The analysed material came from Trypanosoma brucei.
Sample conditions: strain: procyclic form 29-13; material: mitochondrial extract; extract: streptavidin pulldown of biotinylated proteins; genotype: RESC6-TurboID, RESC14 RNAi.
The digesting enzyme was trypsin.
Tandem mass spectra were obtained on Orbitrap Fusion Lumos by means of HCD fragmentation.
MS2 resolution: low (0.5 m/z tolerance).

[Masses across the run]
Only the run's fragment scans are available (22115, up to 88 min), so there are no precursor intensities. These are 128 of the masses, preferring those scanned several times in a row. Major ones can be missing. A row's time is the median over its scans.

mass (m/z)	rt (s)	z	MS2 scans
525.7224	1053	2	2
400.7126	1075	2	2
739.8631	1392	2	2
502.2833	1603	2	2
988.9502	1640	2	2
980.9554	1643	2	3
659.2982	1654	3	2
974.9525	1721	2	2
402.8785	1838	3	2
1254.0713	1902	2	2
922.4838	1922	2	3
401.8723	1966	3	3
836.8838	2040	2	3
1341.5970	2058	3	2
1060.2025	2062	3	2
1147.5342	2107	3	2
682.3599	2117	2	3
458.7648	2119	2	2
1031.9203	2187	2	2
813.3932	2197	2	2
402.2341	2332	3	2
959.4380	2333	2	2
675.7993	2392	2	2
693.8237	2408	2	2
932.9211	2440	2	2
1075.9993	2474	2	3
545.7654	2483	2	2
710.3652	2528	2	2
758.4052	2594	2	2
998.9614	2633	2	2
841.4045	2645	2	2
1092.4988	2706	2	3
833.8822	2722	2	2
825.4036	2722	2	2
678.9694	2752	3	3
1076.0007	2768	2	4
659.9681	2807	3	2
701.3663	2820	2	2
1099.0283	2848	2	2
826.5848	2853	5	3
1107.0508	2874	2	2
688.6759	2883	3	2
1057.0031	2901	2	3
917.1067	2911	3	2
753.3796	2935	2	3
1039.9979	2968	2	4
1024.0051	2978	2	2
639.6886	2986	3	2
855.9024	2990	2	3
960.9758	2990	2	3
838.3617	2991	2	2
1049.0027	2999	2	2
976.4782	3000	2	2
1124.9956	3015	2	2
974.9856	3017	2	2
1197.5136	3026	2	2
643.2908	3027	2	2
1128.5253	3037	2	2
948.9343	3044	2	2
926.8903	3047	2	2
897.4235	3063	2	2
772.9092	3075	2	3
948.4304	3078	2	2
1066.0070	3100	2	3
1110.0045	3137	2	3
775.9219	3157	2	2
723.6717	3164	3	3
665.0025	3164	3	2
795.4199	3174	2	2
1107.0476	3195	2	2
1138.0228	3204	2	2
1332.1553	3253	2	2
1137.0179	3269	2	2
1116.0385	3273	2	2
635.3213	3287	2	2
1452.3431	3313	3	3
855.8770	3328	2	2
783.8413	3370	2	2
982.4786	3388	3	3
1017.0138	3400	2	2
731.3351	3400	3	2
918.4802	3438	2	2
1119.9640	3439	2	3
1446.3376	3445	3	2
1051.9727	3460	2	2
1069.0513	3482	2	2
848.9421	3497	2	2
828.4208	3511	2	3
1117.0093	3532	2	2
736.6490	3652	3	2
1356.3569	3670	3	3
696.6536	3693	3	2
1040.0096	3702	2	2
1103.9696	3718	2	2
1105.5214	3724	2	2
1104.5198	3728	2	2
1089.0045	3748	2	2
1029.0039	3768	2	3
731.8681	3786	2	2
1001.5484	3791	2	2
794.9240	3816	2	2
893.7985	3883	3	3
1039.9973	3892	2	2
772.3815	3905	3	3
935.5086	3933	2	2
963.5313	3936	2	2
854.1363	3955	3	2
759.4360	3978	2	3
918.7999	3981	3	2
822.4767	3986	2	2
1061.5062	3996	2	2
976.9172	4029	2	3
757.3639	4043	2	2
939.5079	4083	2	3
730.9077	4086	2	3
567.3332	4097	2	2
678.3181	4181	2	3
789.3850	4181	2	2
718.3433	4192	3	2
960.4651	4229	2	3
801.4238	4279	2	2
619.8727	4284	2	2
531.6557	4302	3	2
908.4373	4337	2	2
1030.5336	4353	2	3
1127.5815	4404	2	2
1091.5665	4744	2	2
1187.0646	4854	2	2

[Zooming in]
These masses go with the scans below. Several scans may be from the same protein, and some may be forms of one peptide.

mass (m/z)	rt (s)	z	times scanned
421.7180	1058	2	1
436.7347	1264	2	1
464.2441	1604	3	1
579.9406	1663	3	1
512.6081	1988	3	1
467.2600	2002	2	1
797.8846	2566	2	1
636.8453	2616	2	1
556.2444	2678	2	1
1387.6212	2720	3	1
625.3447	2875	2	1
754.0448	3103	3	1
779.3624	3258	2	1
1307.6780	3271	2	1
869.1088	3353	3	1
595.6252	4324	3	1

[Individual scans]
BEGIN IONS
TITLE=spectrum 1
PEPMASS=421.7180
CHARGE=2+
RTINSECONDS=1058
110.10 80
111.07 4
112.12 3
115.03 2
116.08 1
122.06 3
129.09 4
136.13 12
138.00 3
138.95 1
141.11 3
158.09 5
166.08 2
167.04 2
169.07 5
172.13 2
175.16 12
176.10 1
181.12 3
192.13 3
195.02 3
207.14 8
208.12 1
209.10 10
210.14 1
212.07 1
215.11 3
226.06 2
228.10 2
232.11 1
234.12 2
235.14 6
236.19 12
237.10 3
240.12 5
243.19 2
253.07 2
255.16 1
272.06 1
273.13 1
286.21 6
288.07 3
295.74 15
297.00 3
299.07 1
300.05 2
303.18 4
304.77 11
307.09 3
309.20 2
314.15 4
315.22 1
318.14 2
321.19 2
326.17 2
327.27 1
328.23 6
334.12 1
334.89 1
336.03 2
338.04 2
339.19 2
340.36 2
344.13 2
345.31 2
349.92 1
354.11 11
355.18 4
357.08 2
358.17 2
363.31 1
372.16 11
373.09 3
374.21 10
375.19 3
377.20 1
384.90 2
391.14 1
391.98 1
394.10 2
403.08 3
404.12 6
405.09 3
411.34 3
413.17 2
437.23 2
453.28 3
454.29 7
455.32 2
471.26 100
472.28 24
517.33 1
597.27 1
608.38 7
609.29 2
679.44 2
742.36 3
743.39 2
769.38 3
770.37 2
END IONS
Interpretation: YAHPAAGR
How sure: confident, 99%
Could also be: none in contention
Protein: Large ribosomal subunit protein uL15/eL18 domain-containing protein (Tb05.6E7.1030, Q57U68)
Marked peaks:
110.10 imm. H
158.09 y1-NH3+
175.16 y1+
207.14 a2+
215.11 y2-NH3+
235.14 b2+
236.19 y5++
286.21 y3-NH3+
303.18 y3+
304.77 y6++
344.13 a3+
354.11 b3-H2O+
372.16 b3+
373.09 b3+ isotope
374.21 y4+
375.19 y4+ isotope
453.28 y5-H2O+
454.29 y5-NH3+
455.32 y5-NH3+ isotope
471.26 y5+
472.28 y5+ isotope
608.38 y6+
609.29 y6+ isotope

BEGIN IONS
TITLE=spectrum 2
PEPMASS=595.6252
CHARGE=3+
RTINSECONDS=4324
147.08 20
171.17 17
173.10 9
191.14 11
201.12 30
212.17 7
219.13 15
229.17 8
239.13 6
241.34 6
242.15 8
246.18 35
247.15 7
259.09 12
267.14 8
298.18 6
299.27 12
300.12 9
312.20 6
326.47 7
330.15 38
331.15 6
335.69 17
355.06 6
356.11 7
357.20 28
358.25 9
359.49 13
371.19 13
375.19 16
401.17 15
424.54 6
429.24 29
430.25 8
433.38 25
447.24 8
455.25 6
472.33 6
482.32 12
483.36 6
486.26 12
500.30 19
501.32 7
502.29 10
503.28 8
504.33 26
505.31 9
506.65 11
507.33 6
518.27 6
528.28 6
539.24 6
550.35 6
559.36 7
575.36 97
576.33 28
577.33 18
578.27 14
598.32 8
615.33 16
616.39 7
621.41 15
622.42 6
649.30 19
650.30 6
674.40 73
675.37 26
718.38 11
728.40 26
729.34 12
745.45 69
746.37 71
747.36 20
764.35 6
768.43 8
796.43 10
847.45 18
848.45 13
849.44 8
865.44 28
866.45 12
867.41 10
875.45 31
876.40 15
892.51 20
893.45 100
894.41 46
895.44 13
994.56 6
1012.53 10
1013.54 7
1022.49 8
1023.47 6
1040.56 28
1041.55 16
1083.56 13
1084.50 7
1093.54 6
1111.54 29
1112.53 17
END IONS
Interpretation: EDVRDMFFAVAEEVK
How sure: confident, 98%
Could also be: none in contention
Protein: Acetyl-CoA carboxylase, putative (Tb08.10K10.720, Q57YR7)
Marked peaks:
147.08 y1+
229.17 y2-NH3+
246.18 y2+
375.19 y3+
472.33 a4+
482.32 b4-H2O+
486.26 y4-H2O+
500.30 b4+
501.32 b4+ isotope
504.33 y4+
505.31 y4+ isotope
575.36 y5+
576.33 y5+ isotope
598.32 b5-NH3+
615.33 b5+
616.39 b5+ isotope
674.40 y6+
675.37 y6+ isotope
718.38 a6+
728.40 y7-NH3+ or b6-H2O+
745.45 y7+
746.37 b6+
747.36 b6+ isotope
875.45 b7-H2O+
876.40 b7-H2O+ isotope
892.51 y8+
893.45 b7+
894.41 b7+ isotope
1040.56 b8+
1041.55 b8+ isotope
1093.54 b9-H2O+
1111.54 b9+
1112.53 b9+ isotope

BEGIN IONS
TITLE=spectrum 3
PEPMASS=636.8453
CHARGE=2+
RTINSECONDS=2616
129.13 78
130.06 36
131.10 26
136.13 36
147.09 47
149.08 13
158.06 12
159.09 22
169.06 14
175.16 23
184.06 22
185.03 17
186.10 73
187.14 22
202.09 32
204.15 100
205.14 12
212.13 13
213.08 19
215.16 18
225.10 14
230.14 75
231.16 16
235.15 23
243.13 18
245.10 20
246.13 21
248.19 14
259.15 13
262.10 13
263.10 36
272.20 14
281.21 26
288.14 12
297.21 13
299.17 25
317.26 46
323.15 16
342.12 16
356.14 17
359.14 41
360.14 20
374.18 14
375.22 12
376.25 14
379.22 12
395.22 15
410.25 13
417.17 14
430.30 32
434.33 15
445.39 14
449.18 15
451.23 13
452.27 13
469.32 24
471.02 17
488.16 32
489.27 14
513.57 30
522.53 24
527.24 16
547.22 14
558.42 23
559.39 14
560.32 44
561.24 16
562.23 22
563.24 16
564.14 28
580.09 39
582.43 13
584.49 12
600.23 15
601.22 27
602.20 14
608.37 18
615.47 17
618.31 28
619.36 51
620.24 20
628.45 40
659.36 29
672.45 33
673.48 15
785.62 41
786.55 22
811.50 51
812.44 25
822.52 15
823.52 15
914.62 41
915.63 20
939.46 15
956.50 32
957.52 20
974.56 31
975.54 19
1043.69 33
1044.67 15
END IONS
Interpretation: DLSVADALEIAR
How sure: likely, 75%
Could also be: something else [unlikely, 25%]
Protein: tRNA ligase phosphodiesterase domain-containing protein (Tb08.26A17.20, Q57XG4), if the peptide is right
Marked peaks:
175.16 y1+
246.13 y2+
288.14 a3+
359.14 y3+
488.16 y4+
489.27 y4+ isotope
601.22 b6+ or y5+
672.45 y6+
673.48 y6+ isotope
785.62 b8+
786.55 b8+ isotope
914.62 b9+
915.63 b9+ isotope

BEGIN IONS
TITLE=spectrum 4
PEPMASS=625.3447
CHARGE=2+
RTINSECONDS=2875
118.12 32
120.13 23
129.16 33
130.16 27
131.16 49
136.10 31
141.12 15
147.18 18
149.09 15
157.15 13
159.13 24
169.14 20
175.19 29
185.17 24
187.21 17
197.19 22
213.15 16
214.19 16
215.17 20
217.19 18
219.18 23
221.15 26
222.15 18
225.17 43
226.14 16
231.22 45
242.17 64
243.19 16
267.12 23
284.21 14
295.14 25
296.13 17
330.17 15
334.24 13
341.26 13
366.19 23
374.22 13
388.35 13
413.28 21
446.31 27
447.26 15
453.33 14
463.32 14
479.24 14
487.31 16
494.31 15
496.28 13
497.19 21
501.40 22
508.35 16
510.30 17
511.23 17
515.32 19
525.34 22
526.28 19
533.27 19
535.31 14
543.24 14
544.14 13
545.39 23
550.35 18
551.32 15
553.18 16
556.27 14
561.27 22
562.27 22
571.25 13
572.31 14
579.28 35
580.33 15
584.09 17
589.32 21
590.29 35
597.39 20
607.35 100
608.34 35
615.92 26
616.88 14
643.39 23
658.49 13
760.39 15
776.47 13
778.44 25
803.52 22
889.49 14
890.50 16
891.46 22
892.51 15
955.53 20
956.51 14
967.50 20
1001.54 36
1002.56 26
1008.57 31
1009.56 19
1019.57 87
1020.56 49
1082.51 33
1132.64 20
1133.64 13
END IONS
Interpretation: IQVEHPVSELV
How sure: confident, 99%
Could also be: none in contention
Protein: Acetyl-CoA carboxylase, putative (Tb08.10K10.720, Q57YR7)
Marked peaks:
118.12 y1+
213.15 y2-H2O+
214.19 a2+
225.17 b2-NH3+
231.22 y2+
242.17 b2+
341.26 b3+
447.26 y4+
453.33 b4-NH3+
589.32 b5-H2O+
590.29 b5-NH3+
607.35 b5+
608.34 b5+ isotope
643.39 y6+
803.52 b7+
890.50 b8+
891.46 y8-H2O+
892.51 y8-H2O+ isotope
1001.54 b9-H2O+
1008.57 y9+
1009.56 y9+ isotope
1019.57 b9+
1020.56 b9+ isotope
1132.64 b10+
1133.64 b10+ isotope

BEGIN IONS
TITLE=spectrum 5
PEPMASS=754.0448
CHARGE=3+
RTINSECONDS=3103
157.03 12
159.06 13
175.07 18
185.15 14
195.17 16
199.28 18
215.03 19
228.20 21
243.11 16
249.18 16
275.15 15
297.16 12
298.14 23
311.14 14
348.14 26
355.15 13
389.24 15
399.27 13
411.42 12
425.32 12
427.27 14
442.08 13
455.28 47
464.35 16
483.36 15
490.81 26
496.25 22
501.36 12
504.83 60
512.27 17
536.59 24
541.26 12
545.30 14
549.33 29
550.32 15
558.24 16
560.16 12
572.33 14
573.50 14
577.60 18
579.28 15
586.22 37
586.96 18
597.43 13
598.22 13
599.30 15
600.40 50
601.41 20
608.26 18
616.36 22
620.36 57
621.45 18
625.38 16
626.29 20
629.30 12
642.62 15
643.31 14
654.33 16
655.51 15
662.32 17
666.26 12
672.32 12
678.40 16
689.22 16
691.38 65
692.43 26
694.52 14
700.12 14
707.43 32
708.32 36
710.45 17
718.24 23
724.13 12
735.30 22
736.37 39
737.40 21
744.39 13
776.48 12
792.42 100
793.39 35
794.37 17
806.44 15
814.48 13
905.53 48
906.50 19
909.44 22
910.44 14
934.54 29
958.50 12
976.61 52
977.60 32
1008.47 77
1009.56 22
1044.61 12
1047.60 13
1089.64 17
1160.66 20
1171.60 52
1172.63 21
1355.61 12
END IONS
Interpretation: SAQHNQQDVYIALTAAC(+57.02)TLR
How sure: confident, 99%
Could also be: none in contention
Protein: Acetyl-CoA carboxylase, putative (Tb08.10K10.720, Q57YR7)
Marked peaks:
159.06 b2+
175.07 y1+
195.17 y3++
275.15 y4++
389.24 y3+
455.28 b8++
504.83 b9++
545.30 y10++
549.33 y4+
586.22 b10++
620.36 y5+
621.45 y5+ isotope
666.26 b6+
678.40 b12++
691.38 y6+
692.43 y6+ isotope
776.48 b14-H2O++ or b7-H2O+
792.42 y7+
793.39 y7+ isotope
905.53 y8+
906.50 y8+ isotope
909.44 b8+
910.44 b8+ isotope
976.61 y9+
977.60 y9+ isotope
1008.47 b9+
1009.56 b9+ isotope
1089.64 y10+
1171.60 b10+
1172.63 b10+ isotope
1355.61 b12+

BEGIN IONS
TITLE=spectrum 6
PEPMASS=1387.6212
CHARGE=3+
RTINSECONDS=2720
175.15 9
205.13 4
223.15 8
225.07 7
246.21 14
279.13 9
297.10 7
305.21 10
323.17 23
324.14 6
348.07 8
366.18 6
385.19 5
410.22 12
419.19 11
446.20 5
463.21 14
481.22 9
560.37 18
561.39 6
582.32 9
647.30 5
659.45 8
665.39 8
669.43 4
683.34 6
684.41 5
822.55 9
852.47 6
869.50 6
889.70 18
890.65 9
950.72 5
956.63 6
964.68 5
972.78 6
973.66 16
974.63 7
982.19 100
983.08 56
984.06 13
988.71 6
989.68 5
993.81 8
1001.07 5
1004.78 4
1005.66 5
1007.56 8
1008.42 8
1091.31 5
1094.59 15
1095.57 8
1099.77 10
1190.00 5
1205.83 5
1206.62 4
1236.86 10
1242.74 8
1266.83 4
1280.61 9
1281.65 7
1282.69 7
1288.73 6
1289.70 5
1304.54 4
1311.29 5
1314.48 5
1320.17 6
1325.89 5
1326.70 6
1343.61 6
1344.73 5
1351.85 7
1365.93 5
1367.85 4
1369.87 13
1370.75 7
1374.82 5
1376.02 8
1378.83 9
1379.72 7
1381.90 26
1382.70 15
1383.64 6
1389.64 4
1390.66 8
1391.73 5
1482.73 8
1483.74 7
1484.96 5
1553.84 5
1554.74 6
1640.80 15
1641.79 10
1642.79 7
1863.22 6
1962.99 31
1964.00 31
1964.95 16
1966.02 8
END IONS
Interpretation: not identified

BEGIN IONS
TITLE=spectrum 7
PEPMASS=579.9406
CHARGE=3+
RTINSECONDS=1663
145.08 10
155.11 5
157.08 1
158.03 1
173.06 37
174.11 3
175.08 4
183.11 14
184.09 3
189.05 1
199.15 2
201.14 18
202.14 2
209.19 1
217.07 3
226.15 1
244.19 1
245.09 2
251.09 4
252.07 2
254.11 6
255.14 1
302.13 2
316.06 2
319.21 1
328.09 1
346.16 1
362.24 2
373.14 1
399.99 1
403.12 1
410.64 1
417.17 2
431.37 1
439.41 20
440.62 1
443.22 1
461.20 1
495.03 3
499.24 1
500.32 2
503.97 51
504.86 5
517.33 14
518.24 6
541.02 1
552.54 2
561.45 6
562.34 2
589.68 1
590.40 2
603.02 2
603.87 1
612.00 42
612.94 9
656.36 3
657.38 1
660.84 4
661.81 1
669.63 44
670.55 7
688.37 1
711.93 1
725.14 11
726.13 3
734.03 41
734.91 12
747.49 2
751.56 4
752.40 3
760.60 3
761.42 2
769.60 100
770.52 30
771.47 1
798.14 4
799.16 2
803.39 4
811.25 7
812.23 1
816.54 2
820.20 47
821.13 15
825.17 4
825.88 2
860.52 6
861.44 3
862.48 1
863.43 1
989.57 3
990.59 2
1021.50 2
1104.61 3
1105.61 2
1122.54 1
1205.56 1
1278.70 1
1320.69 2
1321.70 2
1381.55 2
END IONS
Interpretation: VTAEDTDEGFRPTSGR
How sure: confident, 99%
Could also be: none in contention
Protein: Acetyl-CoA carboxylase, putative (Tb08.10K10.720, Q57YR7)
Marked peaks:
173.06 a2+
175.08 y1+
183.11 b2-H2O+
201.14 b2+
254.11 b3-H2O+
302.13 y3-NH3+
439.41 y8++
503.97 y9++
517.33 y5+
518.24 y5+ isotope
561.45 y10++
612.00 y11++
656.36 y6-NH3+
657.38 y6-NH3+ isotope
669.63 y12++
725.14 y13-H2O++ or y13-NH3++
734.03 y13++
769.60 y14++
803.39 y7-NH3+
820.20 y15++ or y7+

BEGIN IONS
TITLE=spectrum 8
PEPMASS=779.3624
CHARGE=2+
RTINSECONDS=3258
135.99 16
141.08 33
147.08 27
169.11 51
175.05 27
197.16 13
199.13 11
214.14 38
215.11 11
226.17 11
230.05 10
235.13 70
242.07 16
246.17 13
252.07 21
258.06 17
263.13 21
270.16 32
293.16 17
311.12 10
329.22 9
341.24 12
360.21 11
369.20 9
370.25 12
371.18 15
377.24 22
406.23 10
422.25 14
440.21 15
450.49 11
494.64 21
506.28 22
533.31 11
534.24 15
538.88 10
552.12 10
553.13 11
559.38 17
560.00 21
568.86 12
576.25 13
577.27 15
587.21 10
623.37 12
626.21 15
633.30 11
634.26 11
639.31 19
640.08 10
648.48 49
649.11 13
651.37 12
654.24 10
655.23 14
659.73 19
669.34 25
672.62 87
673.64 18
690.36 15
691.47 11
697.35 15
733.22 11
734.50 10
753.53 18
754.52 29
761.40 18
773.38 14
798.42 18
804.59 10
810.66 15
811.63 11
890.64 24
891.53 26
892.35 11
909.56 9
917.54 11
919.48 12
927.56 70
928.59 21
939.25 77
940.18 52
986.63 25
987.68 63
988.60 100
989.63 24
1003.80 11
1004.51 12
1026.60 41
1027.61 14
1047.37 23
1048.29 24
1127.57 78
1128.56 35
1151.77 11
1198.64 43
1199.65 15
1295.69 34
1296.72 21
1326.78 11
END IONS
Interpretation: DFPATVEEYEMVK
How sure: confident, 99%
Could also be: none in contention
Protein: Large ribosomal subunit protein uL15/eL18 domain-containing protein (Tb05.6E7.1030, Q57U68)
Marked peaks:
135.99 imm. Y
147.08 y1+
235.13 a2+
246.17 y2+
263.13 b2+
360.21 b3+
377.24 y3+
506.28 y4+
648.48 y11++
651.37 y5-H2O+
669.34 y5+
798.42 y6+
927.56 y7+
928.59 y7+ isotope
1026.60 y8+
1027.61 y8+ isotope
1127.57 y9+
1128.56 y9+ isotope
1198.64 y10+
1199.65 y10+ isotope
1295.69 y11+
1296.72 y11+ isotope

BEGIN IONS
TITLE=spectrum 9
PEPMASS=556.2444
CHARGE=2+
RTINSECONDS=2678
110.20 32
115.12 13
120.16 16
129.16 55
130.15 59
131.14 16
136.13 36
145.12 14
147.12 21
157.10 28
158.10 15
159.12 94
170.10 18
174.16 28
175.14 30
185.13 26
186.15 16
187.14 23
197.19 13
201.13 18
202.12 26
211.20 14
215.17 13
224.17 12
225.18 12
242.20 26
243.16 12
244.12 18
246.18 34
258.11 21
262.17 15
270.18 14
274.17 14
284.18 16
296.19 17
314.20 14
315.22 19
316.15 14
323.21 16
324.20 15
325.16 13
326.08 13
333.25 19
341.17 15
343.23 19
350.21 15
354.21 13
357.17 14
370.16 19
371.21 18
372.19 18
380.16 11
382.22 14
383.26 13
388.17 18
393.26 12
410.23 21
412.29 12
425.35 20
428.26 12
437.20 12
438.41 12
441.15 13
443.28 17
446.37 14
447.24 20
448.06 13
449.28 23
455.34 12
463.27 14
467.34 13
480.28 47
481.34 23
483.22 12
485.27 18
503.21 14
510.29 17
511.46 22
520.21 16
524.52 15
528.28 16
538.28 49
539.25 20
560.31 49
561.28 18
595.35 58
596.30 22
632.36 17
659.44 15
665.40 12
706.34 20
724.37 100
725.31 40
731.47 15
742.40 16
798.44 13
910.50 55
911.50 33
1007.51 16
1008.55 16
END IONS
Interpretation: NSWEDFTGR
How sure: confident, 99%
Could also be: none in contention
Protein: Large ribosomal subunit protein uL15/eL18 domain-containing protein (Tb05.6E7.1030, Q57U68)
Marked peaks:
120.16 imm. F
157.10 y1-H2O+
159.12 imm. W
174.16 a2+
175.14 y1+
185.13 b2-NH3+
202.12 b2+
215.17 y2-NH3+
315.22 y3-H2O+
333.25 y3+
370.16 b3-H2O+
388.17 b3+
463.27 y4-NH3+
480.28 y4+
595.35 y5+
596.30 y5+ isotope
706.34 y6-H2O+
724.37 y6+
725.31 y6+ isotope
910.50 y7+
911.50 y7+ isotope

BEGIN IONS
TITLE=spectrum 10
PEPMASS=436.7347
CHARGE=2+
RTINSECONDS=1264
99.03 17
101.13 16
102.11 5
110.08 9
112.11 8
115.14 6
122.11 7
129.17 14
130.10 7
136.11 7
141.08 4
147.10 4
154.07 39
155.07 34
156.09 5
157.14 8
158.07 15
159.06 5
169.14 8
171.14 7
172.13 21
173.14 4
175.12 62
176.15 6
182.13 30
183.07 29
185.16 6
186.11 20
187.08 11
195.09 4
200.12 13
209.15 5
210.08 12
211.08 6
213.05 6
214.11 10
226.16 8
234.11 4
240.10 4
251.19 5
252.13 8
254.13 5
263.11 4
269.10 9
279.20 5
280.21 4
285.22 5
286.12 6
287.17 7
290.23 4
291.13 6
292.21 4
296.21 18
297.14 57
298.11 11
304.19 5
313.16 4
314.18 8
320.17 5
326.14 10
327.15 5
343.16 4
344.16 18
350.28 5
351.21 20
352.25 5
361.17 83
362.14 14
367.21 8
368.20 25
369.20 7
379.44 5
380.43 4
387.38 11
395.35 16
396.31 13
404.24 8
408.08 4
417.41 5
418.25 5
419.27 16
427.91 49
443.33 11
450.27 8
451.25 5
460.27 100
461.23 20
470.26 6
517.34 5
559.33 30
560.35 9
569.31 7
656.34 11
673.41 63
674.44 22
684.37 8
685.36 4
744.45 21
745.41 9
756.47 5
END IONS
Interpretation: QANVVGER
How sure: confident, 99%
Could also be: none in contention
Protein: Large ribosomal subunit protein uL15/eL18 domain-containing protein (Tb05.6E7.1030, Q57U68)
Marked peaks:
101.13 a1+
157.14 y1-H2O+
158.07 y1-NH3+
172.13 a2+
175.12 y1+
182.13 b2-H2O+
200.12 b2+
287.17 y2-NH3+
296.21 b3-H2O+
297.14 b3-NH3+
304.19 y2+
314.18 b3+
343.16 y3-H2O+
344.16 y3-NH3+
361.17 y3+
362.14 y3+ isotope
427.91 parent-H2O++
460.27 y4+
461.23 y4+ isotope
559.33 y5+
560.35 y5+ isotope
569.31 b6+
656.34 y6-NH3+
673.41 y6+
674.44 y6+ isotope
744.45 y7+
745.41 y7+ isotope

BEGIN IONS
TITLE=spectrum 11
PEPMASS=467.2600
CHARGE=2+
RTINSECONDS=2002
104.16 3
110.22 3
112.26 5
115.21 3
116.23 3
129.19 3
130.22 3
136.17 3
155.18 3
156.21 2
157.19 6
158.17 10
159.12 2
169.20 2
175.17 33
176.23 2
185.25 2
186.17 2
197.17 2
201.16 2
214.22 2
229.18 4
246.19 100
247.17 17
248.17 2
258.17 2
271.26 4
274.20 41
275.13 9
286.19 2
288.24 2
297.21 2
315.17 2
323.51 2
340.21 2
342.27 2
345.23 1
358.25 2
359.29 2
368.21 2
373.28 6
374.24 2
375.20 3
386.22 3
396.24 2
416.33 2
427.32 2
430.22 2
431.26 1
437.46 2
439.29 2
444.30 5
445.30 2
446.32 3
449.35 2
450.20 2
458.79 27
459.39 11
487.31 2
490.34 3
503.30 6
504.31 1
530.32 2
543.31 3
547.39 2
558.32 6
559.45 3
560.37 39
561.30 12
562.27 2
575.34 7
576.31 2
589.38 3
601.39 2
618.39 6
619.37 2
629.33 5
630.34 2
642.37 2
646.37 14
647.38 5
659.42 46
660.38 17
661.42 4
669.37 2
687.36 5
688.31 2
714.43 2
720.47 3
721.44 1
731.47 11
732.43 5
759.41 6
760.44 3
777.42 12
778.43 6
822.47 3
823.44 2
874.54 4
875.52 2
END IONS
Interpretation: RGMVMALR
How sure: confident, 99%
Could also be: none in contention
Protein: Acetyl-CoA carboxylase, putative (Tb08.10K10.720, Q57YR7)
Marked peaks:
104.16 imm. M
129.19 a1+
157.19 y1-H2O+
158.17 y1-NH3+
175.17 y1+
186.17 a2+
197.17 b2-NH3+
271.26 y2-NH3+
288.24 y2+
342.27 y3-NH3+
444.30 b4+
445.30 b4+ isotope
490.34 y4+
558.32 b5-NH3+
559.45 b5-NH3+ isotope
575.34 b5+
576.31 b5+ isotope
589.38 y5+
618.39 a6+
629.33 b6-NH3+
630.34 b6-NH3+ isotope
646.37 b6+
647.38 b6+ isotope
720.47 y6+
721.44 y6+ isotope
731.47 a7+
759.41 b7+
777.42 y7+
778.43 y7+ isotope

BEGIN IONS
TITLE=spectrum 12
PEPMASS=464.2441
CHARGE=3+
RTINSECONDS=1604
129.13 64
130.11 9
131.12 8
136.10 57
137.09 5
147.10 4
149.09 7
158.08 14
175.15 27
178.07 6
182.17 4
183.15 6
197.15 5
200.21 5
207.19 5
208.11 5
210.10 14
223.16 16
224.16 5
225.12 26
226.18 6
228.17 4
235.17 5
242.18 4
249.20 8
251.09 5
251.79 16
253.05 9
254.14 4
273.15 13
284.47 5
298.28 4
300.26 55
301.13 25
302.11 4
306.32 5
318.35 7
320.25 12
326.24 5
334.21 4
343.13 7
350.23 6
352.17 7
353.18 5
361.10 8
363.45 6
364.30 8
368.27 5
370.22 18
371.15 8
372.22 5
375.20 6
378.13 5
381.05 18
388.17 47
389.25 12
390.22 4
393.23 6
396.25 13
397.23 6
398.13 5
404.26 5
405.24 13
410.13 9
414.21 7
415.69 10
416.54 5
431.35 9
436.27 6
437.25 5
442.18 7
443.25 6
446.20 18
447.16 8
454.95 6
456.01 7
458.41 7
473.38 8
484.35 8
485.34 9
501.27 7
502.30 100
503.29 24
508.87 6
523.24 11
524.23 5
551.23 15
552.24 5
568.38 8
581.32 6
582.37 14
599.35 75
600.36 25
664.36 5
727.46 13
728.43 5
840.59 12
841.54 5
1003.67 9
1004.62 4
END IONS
Interpretation: YSHYLKPPTER
How sure: confident, 99%
Could also be: none in contention
Protein: Large ribosomal subunit protein uL15/eL18 domain-containing protein (Tb05.6E7.1030, Q57U68)
Marked peaks:
136.10 imm. Y
158.08 y1-NH3+
175.15 y1+
223.16 a2+
251.09 b2+
251.79 y4++
300.26 y5++
364.30 y6++
370.22 b3-H2O+
381.05 y9+++
388.17 b3+
389.25 b3+ isotope
405.24 y3+
410.13 y10+++
502.30 y4+
503.29 y4+ isotope
523.24 a4+
551.23 b4+
552.24 b4+ isotope
599.35 y5+
600.36 y5+ isotope
664.36 b5+
727.46 y6+
728.43 y6+ isotope
840.59 y7+
841.54 y7+ isotope
1003.67 y8+
1004.62 y8+ isotope

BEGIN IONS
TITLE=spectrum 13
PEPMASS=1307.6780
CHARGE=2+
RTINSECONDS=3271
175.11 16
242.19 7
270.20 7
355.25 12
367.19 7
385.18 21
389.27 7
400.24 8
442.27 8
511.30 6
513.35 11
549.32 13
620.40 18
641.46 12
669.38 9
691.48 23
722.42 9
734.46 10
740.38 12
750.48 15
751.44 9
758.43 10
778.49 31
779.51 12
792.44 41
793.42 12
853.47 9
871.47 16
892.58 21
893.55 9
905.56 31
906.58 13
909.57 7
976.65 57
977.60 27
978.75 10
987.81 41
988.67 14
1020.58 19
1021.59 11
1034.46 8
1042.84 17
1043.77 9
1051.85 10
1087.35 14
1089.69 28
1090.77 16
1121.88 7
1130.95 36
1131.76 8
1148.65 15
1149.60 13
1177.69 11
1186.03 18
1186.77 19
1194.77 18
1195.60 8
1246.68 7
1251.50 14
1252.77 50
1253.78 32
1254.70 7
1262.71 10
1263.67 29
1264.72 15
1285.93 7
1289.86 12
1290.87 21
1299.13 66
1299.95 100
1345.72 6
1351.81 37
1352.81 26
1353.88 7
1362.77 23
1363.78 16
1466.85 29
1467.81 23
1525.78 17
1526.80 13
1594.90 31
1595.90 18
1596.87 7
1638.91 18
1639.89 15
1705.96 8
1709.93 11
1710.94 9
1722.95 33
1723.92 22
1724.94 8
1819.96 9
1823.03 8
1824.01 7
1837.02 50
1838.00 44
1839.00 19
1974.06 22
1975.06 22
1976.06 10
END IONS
Relative to scan 5, the neutral mass is about 354.23 Da heavier. Shared peaks include scan 5's y3+, y4+, y5+, y6+, y7+, y8+, y9+ and y10+. Shifted by that mass: that scan's b2+ to 513.35 (b5+ here), b6+ to 1020.58 (b9+ here), b8+ to 1263.67 (b11+ here), b9+ to 1362.77 (b12+ here), b10+ to 1525.78 (b13+ here).
Interpretation: ILQSAQHNQQDVYIALTAAC(+57.02)TLR
How sure: confident, 99%
Could also be: none in contention
Protein: Acetyl-CoA carboxylase, putative (Tb08.10K10.720, Q57YR7)
Marked peaks:
175.11 y1+
270.20 y2-H2O+
355.25 b3+
389.27 y3+
442.27 b4+
513.35 b5+
549.32 y4+
620.40 y5+
641.46 b6+
691.48 y6+
750.48 a7+
778.49 b7+
779.51 b7+ isotope
792.44 y7+
793.42 y7+ isotope
892.58 b8+
893.55 b8+ isotope
905.56 y8+
906.58 y8+ isotope
976.65 y9+
977.60 y9+ isotope
987.81 y17++
1020.58 b9+
1021.59 b9+ isotope
1051.85 y18++
1087.35 y19++
1089.69 y10+
1090.77 y10+ isotope
1130.95 y20++
1148.65 b10+
1149.60 b10+ isotope
1194.77 y21++
1246.68 b11-NH3+
1251.50 y22++
1252.77 y11+
1253.78 y11+ isotope
1263.67 b11+
1264.72 b11+ isotope
1299.13 parent-H2O++
1345.72 b12-NH3+
1351.81 y12+
1352.81 y12+ isotope
1362.77 b12+
1363.78 b12+ isotope
1466.85 y13+
1467.81 y13+ isotope
1525.78 b13+
1526.80 b13+ isotope
1594.90 y14+
1595.90 y14+ isotope
1638.91 b14+
1639.89 b14+ isotope
1705.96 y15-NH3+
1709.93 b15+
1710.94 b15+ isotope
1722.95 y15+
1723.92 y15+ isotope
1819.96 y16-NH3+
1823.03 b16+
1824.01 b16+ isotope
1837.02 y16+
1838.00 y16+ isotope
1974.06 y17+
1975.06 y17+ isotope

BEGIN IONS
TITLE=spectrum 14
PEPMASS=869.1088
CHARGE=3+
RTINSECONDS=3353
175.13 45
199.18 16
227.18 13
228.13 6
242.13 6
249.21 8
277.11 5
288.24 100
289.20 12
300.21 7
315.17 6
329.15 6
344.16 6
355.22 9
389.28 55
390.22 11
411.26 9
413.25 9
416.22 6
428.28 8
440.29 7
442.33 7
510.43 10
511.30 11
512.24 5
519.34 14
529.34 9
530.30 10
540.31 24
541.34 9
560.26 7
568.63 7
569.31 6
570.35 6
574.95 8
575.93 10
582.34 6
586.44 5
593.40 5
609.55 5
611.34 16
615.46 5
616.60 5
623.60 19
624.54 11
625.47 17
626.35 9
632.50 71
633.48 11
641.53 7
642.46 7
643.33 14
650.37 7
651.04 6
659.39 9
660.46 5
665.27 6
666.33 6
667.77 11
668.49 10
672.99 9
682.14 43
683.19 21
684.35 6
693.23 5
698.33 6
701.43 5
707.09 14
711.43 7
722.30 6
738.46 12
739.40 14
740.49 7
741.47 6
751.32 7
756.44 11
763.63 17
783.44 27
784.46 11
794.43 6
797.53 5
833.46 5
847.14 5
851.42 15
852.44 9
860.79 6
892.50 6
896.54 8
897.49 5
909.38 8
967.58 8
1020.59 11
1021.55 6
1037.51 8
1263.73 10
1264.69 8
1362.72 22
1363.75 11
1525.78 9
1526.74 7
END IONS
Against scan 13, this peptide measures about 9.04 Da lighter. Shared peaks include scan 13's b6+, b8+, b9+, b11+, b12+, b13+, y1+ and y3+. Moved by the same mass: scan 13's y4+ to 540.31, y5+ to 611.34, y7+ to 783.44, y8+ to 896.54, y9+ to 967.58.
Interpretation: ILQSAQHNQQDVYIALTAAC(+47.98)TLR
How sure: probable, 90%
Could also be: none in contention
Protein: Acetyl-CoA carboxylase, putative (Tb08.10K10.720, Q57YR7)
Marked peaks:
175.13 y1+
199.18 a2+
227.18 b2+
288.24 y2+
355.22 b3+
389.28 y3+
390.22 y3+ isotope
442.33 b4+
540.31 y4+
541.34 y4+ isotope
574.95 b10++
593.40 y5-H2O+
611.34 y5+
632.50 b11++
641.53 b6+
672.99 b12-H2O++
682.14 b12++
763.63 b13++
783.44 y7+
784.46 y7+ isotope
892.50 b8+
896.54 y8+
897.49 y8+ isotope
967.58 y9+
1020.59 b9+
1021.55 b9+ isotope
1263.73 b11+
1264.69 b11+ isotope
1362.72 b12+
1363.75 b12+ isotope
1525.78 b13+
1526.74 b13+ isotope

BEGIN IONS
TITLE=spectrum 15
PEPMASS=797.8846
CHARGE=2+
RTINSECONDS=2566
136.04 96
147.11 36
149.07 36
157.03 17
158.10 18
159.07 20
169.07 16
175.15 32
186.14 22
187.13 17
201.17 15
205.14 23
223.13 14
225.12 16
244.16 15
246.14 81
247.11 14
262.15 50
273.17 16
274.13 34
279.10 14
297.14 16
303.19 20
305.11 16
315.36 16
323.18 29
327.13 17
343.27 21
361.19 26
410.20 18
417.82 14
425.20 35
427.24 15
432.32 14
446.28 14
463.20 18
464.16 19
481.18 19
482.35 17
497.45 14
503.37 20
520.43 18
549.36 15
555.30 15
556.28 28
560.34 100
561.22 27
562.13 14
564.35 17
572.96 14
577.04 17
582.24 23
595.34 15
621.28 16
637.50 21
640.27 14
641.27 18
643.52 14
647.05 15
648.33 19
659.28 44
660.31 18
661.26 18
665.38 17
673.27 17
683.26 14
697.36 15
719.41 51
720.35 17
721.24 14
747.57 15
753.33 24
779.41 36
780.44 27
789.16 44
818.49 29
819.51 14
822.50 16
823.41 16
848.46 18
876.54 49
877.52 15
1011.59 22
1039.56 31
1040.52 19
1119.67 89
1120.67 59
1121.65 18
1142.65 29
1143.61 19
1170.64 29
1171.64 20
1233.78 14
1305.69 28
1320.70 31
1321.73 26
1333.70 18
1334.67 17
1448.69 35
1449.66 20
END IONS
Interpretation: YRGLGTVEYMYDK
How sure: confident, 99%
Could also be: none in contention
Protein: Acetyl-CoA carboxylase, putative (Tb08.10K10.720, Q57YR7)
Marked peaks:
147.11 y1+
244.16 y2-H2O+
262.15 y2+
303.19 b2-NH3+
425.20 y3+
556.28 y4+
648.33 b6+
719.41 y5+
720.35 y5+ isotope
747.57 b7+
789.16 parent-H2O++
848.46 y6+
876.54 b8+
877.52 b8+ isotope
1011.59 a9+
1039.56 b9+
1040.52 b9+ isotope
1170.64 b10+
1171.64 b10+ isotope
1305.69 a11+
1333.70 b11+
1334.67 b11+ isotope
1448.69 b12+
1449.66 b12+ isotope

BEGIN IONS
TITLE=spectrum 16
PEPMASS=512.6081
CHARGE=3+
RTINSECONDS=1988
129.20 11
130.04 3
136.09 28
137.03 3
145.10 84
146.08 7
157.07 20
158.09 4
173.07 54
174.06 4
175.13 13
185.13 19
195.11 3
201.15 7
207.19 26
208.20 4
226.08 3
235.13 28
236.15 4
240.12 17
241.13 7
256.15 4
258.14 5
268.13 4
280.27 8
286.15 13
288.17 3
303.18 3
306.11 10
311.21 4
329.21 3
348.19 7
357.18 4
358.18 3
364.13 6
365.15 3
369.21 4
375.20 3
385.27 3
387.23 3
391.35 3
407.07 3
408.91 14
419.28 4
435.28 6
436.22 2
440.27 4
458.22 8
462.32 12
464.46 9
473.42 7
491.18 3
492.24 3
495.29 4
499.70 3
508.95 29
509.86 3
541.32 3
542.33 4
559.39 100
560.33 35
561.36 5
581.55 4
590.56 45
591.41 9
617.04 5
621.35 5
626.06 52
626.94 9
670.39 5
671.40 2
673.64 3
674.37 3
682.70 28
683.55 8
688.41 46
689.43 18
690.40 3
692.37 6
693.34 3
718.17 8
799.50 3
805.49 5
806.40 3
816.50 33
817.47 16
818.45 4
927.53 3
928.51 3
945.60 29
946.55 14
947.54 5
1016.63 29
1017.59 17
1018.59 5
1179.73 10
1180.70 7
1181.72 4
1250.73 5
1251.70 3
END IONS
Interpretation: TAIAYAEKEPSSLR
How sure: confident, 99%
Could also be: none in contention
Protein: Acetyl-CoA carboxylase, putative (Tb08.10K10.720, Q57YR7)
Marked peaks:
136.09 imm. Y
145.10 a2+
157.07 y1-H2O+
173.07 b2+
175.13 y1+
280.27 y5++
286.15 b3+
288.17 y2+
375.20 y3+
408.91 y7++
462.32 y4+
464.46 y8-H2O++
508.95 y9++
541.32 y5-H2O+
542.33 y5-NH3+
559.39 y5+
560.33 y5+ isotope
590.56 y10++
626.06 y11++
670.39 y6-H2O+
682.70 y12++
688.41 y6+
689.43 y6+ isotope
816.50 y7+
817.47 y7+ isotope
927.53 y8-H2O+
945.60 y8+
946.55 y8+ isotope
1016.63 y9+
1017.59 y9+ isotope
1179.73 y10+
1180.70 y10+ isotope
1250.73 y11+
1251.70 y11+ isotope

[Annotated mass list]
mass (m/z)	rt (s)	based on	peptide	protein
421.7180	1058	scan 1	YAHPAAGR	Large ribosomal subunit protein uL15/eL18 domain-containing protein (Q57U68)
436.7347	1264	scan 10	QANVVGER	Large ribosomal subunit protein uL15/eL18 domain-containing protein (Q57U68)
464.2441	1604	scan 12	YSHYLKPPTER	Large ribosomal subunit protein uL15/eL18 domain-containing protein (Q57U68)
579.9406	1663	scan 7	VTAEDTDEGFRPTSGR	Tb08.10K10.720
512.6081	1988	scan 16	TAIAYAEKEPSSLR	Tb08.10K10.720
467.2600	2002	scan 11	RGMVMALR	Tb08.10K10.720
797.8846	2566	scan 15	YRGLGTVEYMYDK	Tb08.10K10.720
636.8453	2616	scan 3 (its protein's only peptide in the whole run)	DLSVADALEIAR (uncertain)	Tb08.26A17.20, if the peptide is right (rests on one peptide)
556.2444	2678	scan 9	NSWEDFTGR	Large ribosomal subunit protein uL15/eL18 domain-containing protein (Q57U68)
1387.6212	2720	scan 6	no label	-
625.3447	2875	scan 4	IQVEHPVSELV	Tb08.10K10.720
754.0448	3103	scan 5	SAQHNQQDVYIALTAAC(+57.02)TLR	Tb08.10K10.720
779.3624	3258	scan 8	DFPATVEEYEMVK	Large ribosomal subunit protein uL15/eL18 domain-containing protein (Q57U68)
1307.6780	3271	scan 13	ILQSAQHNQQDVYIALTAAC(+57.02)TLR	Tb08.10K10.720
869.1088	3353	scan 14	ILQSAQHNQQDVYIALTAAC(+47.98)TLR	Tb08.10K10.720
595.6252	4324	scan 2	EDVRDMFFAVAEEVK	Tb08.10K10.720

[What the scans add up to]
- Scans 1, 8, 9, 10 and 12: 5 peptides of Large ribosomal subunit protein uL15/eL18 domain-containing protein (Tb05.6E7.1030, Q57U68). These scans cover residues 46-54, 202-209, 308-315 and 317-340 of its 374 residues.
- Scans 2, 4, 5, 7, 11, 13, 14, 15 and 16: 8 peptides of Acetyl-CoA carboxylase, putative (Tb08.10K10.720, Q57YR7). These scans cover residues 235-249, 324-336, 350-360, 417-432, 479-486, 528-550 and 633-646 of its 2181 residues.